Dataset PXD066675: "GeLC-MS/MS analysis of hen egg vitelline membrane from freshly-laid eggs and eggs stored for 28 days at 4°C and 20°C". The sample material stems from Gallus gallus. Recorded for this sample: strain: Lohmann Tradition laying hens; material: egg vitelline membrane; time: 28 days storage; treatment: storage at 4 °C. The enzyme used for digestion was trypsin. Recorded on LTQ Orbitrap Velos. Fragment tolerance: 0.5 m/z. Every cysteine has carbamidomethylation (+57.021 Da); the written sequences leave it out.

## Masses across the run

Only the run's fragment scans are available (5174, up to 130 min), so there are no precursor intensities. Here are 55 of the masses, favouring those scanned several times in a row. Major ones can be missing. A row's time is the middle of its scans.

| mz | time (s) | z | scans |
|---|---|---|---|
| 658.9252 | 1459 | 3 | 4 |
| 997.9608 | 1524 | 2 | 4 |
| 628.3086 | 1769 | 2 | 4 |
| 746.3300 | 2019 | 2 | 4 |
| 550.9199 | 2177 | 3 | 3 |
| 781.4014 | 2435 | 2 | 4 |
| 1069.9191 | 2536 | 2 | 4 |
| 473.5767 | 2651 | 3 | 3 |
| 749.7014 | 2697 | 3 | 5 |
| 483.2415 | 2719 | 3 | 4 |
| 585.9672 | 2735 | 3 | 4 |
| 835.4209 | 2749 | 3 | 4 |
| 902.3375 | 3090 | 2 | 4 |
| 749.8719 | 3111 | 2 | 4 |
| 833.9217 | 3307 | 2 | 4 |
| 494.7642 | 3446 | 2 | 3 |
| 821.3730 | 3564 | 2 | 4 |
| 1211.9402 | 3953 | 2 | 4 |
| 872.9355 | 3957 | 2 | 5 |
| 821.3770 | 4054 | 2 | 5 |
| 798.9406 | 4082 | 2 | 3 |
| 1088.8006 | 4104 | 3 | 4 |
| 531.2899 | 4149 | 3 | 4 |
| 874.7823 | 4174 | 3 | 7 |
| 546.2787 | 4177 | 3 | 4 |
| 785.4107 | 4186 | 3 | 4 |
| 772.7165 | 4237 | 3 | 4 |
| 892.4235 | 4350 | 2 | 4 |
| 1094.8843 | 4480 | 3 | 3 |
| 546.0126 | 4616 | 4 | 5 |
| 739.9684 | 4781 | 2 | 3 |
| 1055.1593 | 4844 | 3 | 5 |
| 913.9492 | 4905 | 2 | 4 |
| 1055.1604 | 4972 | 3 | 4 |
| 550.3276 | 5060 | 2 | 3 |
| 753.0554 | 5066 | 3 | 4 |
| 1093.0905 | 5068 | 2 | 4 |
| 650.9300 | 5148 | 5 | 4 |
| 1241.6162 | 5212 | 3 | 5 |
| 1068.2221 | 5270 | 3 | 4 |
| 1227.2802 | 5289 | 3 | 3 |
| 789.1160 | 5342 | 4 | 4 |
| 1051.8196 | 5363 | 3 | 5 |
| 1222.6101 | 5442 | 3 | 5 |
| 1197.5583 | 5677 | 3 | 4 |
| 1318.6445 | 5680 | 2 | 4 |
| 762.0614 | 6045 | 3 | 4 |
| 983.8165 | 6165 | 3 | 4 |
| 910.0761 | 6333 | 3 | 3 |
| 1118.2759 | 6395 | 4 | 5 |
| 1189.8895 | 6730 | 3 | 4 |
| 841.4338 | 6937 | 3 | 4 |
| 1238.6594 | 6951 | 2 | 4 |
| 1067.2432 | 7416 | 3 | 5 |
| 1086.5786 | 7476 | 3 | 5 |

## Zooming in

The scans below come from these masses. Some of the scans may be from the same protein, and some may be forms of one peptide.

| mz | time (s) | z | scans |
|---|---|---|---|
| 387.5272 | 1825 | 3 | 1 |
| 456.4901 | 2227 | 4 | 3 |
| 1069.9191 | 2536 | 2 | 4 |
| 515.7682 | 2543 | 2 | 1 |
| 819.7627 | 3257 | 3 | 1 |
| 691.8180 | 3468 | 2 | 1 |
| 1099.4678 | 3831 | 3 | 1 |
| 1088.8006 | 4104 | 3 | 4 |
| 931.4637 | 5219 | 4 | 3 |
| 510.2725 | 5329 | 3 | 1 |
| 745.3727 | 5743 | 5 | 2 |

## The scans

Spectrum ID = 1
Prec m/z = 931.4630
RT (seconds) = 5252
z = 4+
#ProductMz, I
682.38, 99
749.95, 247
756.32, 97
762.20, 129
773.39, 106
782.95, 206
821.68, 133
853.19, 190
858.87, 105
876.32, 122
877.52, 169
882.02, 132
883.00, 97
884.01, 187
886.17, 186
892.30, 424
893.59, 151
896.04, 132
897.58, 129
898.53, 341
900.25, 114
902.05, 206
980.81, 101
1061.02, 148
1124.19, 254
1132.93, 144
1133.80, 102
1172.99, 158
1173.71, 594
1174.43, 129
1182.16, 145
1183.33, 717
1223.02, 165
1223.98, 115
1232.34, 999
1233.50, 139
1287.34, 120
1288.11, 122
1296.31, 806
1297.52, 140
Interpretation: unknown

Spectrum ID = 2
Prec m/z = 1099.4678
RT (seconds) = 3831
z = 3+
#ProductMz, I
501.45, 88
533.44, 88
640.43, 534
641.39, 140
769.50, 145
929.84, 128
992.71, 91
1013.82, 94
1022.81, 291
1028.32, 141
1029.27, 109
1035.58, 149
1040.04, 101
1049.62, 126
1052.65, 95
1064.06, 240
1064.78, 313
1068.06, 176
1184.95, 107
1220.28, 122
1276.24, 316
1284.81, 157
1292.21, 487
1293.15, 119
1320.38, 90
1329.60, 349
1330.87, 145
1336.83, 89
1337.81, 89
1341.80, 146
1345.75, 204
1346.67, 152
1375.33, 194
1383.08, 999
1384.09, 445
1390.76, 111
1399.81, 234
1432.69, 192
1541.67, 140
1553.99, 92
Interpretation: NTW[Dioxidation]VPVEGSRDVCNCCETGNCEPPALSR
Assignment confidence: 35%
Protein: Zona pellucida sperm-binding protein 3 (ZP3, P79762), if the peptide is right
Fragment ions: y6 at 640.43, y7 +E at 769.50, y12 at 1330.87, y21²⁺ at 1220.28, y22²⁺ +E at 1284.81, y24²⁺ +PV at 1383.08, b4 at 533.44, b20²⁺ at 1184.95, b22-H2O²⁺ at 1320.38, y6 13C at 641.39

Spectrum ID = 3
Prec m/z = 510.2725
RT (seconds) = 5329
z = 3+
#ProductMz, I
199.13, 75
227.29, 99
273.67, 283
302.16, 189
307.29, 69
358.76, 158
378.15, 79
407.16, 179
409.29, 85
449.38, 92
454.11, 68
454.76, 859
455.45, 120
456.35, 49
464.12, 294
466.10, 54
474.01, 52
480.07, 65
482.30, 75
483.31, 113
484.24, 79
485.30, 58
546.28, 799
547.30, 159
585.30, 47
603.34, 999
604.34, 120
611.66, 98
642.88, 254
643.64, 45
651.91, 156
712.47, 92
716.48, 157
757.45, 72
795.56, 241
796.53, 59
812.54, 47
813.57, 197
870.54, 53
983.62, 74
Interpretation: LIN[Deamidated]AADLTLGPAACK
Assignment confidence: 90%
Protein: Zona pellucida sperm-binding protein 3 (ZP3, P79762)
Fragment ions: y2 +CK at 307.29, y3 +A at 378.15, y4 +A at 449.38, y5 +P at 546.28, y5²⁺ at 273.67, y6 +G at 603.34, y6²⁺ at 302.16, y7 +L at 716.48, y7²⁺ at 358.76, y8²⁺ +T at 409.29, y9²⁺ +L at 466.10, y13²⁺ at 651.91, b2 +LI at 227.29, b7 at 712.47, b8 +T at 813.57, b8²⁺ at 407.16, b9²⁺ +L at 464.12, b10 +G at 983.62, y13-H2O²⁺ at 642.88, b8-H2O at 795.56, b9-H2O²⁺ at 454.76, b10-H2O²⁺ at 483.31, a2 at 199.13, y5 13C at 547.30, y6 13C at 604.34, b8-H2O 13C at 796.53

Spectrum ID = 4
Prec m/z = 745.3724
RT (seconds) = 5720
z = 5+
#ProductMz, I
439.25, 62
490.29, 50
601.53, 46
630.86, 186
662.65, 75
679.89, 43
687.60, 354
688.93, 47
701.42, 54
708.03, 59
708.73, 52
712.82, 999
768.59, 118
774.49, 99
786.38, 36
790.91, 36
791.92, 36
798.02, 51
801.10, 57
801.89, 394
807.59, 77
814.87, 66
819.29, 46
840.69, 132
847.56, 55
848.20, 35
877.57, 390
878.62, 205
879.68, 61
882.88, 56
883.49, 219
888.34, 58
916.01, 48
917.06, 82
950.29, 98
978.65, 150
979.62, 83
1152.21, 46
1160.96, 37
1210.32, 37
Interpretation: not identified

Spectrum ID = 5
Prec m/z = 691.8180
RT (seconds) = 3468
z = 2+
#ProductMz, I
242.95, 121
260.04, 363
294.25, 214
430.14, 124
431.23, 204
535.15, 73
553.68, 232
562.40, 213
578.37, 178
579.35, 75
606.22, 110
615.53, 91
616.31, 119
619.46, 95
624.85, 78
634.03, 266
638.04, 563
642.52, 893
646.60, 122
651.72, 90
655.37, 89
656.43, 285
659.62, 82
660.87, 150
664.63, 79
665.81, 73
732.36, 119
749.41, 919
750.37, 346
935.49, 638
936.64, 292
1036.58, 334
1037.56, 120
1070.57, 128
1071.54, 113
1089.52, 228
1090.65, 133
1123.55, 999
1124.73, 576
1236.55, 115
Interpretation: VCSTWGNFHFK
Assignment confidence: 99%
Protein: VWFD domain-containing protein (MUC5ACL, A0A8V0ZNE4)
Fragment ions: y2 +FK at 294.25, y3 +H at 431.23, y4 +F at 578.37, y6 +GN at 749.41, y7 +W at 935.49, y8 +T at 1036.58, y9 +S at 1123.55, y9²⁺ at 562.40, y10²⁺ +C at 642.52, b2 +VC at 260.04, b9 at 1089.52, b10 +F at 1236.55, y6-NH3 at 732.36, b4-H2O at 430.14, b5-H2O at 616.31, y4 13C at 579.35, y6 13C at 750.37, y7 13C at 936.64, y8 13C at 1037.56, b9 13C at 1090.65, y9 13C at 1124.73

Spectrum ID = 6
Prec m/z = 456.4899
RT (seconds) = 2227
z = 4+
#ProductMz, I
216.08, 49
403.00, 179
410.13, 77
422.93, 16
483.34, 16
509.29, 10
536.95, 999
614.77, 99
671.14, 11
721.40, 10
Interpretation: TNPAVIPIECHYPRR
Assignment confidence: 90%
Protein: Zona pellucida sperm-binding protein 3 (ZP3, P79762)
Fragment ions: y9²⁺ at 614.77, y13³⁺ at 536.95, b2 +TN at 216.08, b5 +PAV at 483.34

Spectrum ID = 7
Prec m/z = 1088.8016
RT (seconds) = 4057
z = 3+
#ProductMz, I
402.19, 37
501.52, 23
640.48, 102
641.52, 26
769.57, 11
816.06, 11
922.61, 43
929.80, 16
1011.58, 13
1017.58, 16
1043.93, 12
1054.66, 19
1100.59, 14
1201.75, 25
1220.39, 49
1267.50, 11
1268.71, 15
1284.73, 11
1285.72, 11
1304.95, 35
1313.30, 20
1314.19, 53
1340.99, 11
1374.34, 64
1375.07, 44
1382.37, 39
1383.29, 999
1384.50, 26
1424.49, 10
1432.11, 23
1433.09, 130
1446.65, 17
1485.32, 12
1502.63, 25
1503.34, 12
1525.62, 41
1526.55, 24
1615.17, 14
Interpretation: NTWVPVEGSRDVCNCCETGNCEPPALSR
Assignment confidence: 90%
Protein: Zona pellucida sperm-binding protein 3 (ZP3, P79762)
Fragment ions: y6 at 640.48, y11 at 1201.75, y21²⁺ at 1220.39, y25²⁺ at 1432.11, y26²⁺ +W at 1525.62, b3 +NTW at 402.19, b4 +V at 501.52, b22²⁺ at 1313.30, y6 13C at 641.52

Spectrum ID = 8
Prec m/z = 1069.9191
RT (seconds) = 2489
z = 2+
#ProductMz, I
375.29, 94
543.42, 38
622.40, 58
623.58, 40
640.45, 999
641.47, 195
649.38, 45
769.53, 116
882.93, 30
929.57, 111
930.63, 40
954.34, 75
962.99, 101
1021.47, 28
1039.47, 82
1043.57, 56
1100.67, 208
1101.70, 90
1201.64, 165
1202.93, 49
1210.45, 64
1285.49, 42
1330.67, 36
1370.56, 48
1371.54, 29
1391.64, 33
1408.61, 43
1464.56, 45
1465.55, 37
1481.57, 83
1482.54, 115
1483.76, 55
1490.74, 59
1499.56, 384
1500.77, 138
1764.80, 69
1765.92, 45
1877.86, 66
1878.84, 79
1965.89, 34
Against scan 7, the neutral mass is about 1125.56 Da lighter. The peaks in common include that scan's y6 and y11. Moved by the same mass, divided by the ion's charge: scan 7's y26²⁺ to 962.99 (y16²⁺ here).
Interpretation: DVCNCCETGNCEPPALSR
Assignment confidence: 99%
Protein: Zona pellucida sperm-binding protein 3 (ZP3, P79762)
Fragment ions: y5 at 543.42, y6 +P at 640.45, y7 +E at 769.53, y8 +C at 929.57, y9 +N at 1043.57, y10 +G at 1100.67, y11 +T at 1201.64, y12 +E at 1330.67, y13 +C at 1490.74, y15²⁺ +NC at 882.93, y16²⁺ +C at 962.99, b5 at 649.38, b8 +CET at 1039.47, b10 +GN at 1210.45, b11 +C at 1370.56, b12 +E at 1499.56, b16 at 1877.86, y6-H2O at 622.40, b8-H2O at 1021.47, b12-H2O at 1481.57, b12-NH3 at 1482.54, y3 or b3 at 375.29, y6 13C at 641.47, y8 13C at 930.63, y10 13C at 1101.70, b11 13C at 1371.54, b16 13C at 1878.84

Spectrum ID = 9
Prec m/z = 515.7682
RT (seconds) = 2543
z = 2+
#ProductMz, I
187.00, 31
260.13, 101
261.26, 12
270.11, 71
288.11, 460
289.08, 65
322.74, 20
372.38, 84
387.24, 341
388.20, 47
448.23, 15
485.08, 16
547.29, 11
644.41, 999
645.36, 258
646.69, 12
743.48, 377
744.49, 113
Interpretation: TWVPVEGSR
Assignment confidence: 99%
Protein: Zona pellucida sperm-binding protein 3 (ZP3, P79762)
Fragment ions: y6 at 644.41, y7 +V at 743.48, y7²⁺ at 372.38, b2 +TW at 288.11, b3 +V at 387.24, b2-H2O at 270.11, a2 at 260.13, b3 13C at 388.20, y6 13C at 645.36, y7 13C at 744.49

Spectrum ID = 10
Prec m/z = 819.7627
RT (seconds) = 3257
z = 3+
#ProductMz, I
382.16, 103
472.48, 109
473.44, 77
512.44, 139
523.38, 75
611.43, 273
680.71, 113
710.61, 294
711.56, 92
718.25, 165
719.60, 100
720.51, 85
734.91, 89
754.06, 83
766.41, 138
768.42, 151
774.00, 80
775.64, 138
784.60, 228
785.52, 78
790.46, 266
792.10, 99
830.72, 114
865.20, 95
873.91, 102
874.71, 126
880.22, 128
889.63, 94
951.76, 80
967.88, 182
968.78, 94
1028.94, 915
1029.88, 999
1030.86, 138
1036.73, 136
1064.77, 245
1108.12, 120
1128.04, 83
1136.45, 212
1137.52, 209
Interpretation: AVAGSHPVAVQ[Deamidated]CQEAQLVVTVHR
Assignment confidence: 40%
Other possibilities: AVAGSHPVAVQCQEAQLVVTVHR with an M+1 precursor (35%); AVAGSHPVAVQCQ[Deamidated]EAQLVVTVHR (20%)
Protein: Zona pellucida sperm-binding protein 3 (ZP3, P79762)
Fragment ions under the best match: y4 at 512.44, y5 +V at 611.43, y6 +V at 710.61, y8 +QL at 951.76, y18²⁺ at 1036.73, b6 at 523.38, b8 +PV at 719.60, b9 +A at 790.46, b10 +V at 889.63, b15²⁺ at 754.06, b17²⁺ +QL at 874.71, b21-H2O²⁺ at 1064.77, y6 13C at 711.56

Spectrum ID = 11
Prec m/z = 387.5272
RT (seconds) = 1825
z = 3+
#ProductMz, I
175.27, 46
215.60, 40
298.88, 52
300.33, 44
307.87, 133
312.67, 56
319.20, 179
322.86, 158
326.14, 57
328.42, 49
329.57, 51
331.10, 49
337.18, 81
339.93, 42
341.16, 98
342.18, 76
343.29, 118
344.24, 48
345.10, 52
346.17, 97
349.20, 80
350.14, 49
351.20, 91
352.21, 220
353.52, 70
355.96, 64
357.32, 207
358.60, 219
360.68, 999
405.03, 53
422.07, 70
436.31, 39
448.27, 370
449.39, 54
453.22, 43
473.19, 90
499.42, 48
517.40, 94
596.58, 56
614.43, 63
Interpretation: NTW[Oxidation]VPVEGSR
Assignment confidence: 55%
Protein: Zona pellucida sperm-binding protein 3 (ZP3, P79762), if the peptide is right
Fragment ions: y1 +R at 175.27, y3 +GS at 319.20, y4 +E at 448.27, y6²⁺ +PV at 322.86, y8²⁺ +W[Oxidation]V at 473.19, b4 at 517.40, b5 +P at 614.43, b5²⁺ at 307.87, b6²⁺ +V at 357.32, y4 13C at 449.39

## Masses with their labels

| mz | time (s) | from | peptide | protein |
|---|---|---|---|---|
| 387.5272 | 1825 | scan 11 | NTW[Oxidation]VPVEGSR (uncertain) | ZP3, if the peptide is right |
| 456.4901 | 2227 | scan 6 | TNPAVIPIECHYPRR | ZP3 |
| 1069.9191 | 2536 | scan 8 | DVCNCCETGNCEPPALSR | ZP3 |
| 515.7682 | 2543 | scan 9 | TWVPVEGSR | ZP3 |
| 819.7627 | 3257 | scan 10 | AVAGSHPVAVQ[Deamidated]CQEAQLVVTVHR (modification uncertain) | ZP3 |
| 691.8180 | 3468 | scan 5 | VCSTWGNFHFK | MUC5ACL |
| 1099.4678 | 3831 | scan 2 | NTW[Dioxidation]VPVEGSRDVCNCCETGNCEPPALSR (only a guess) | ZP3, if the peptide is right |
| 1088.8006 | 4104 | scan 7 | NTWVPVEGSRDVCNCCETGNCEPPALSR | ZP3 |
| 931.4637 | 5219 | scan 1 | unknown | - |
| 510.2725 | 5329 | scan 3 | LIN[Deamidated]AADLTLGPAACK | ZP3 |
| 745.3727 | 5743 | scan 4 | unknown | - |

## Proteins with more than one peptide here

- Scans 3, 6, 7, 8, 9 and 10: 6 peptides of Zona pellucida sperm-binding protein 3 (ZP3, P79762). These scans cover residues 47-69, 77-91, 143-157 and 320-347 of its 437 residues. Scans 2 and 11 may belong here too.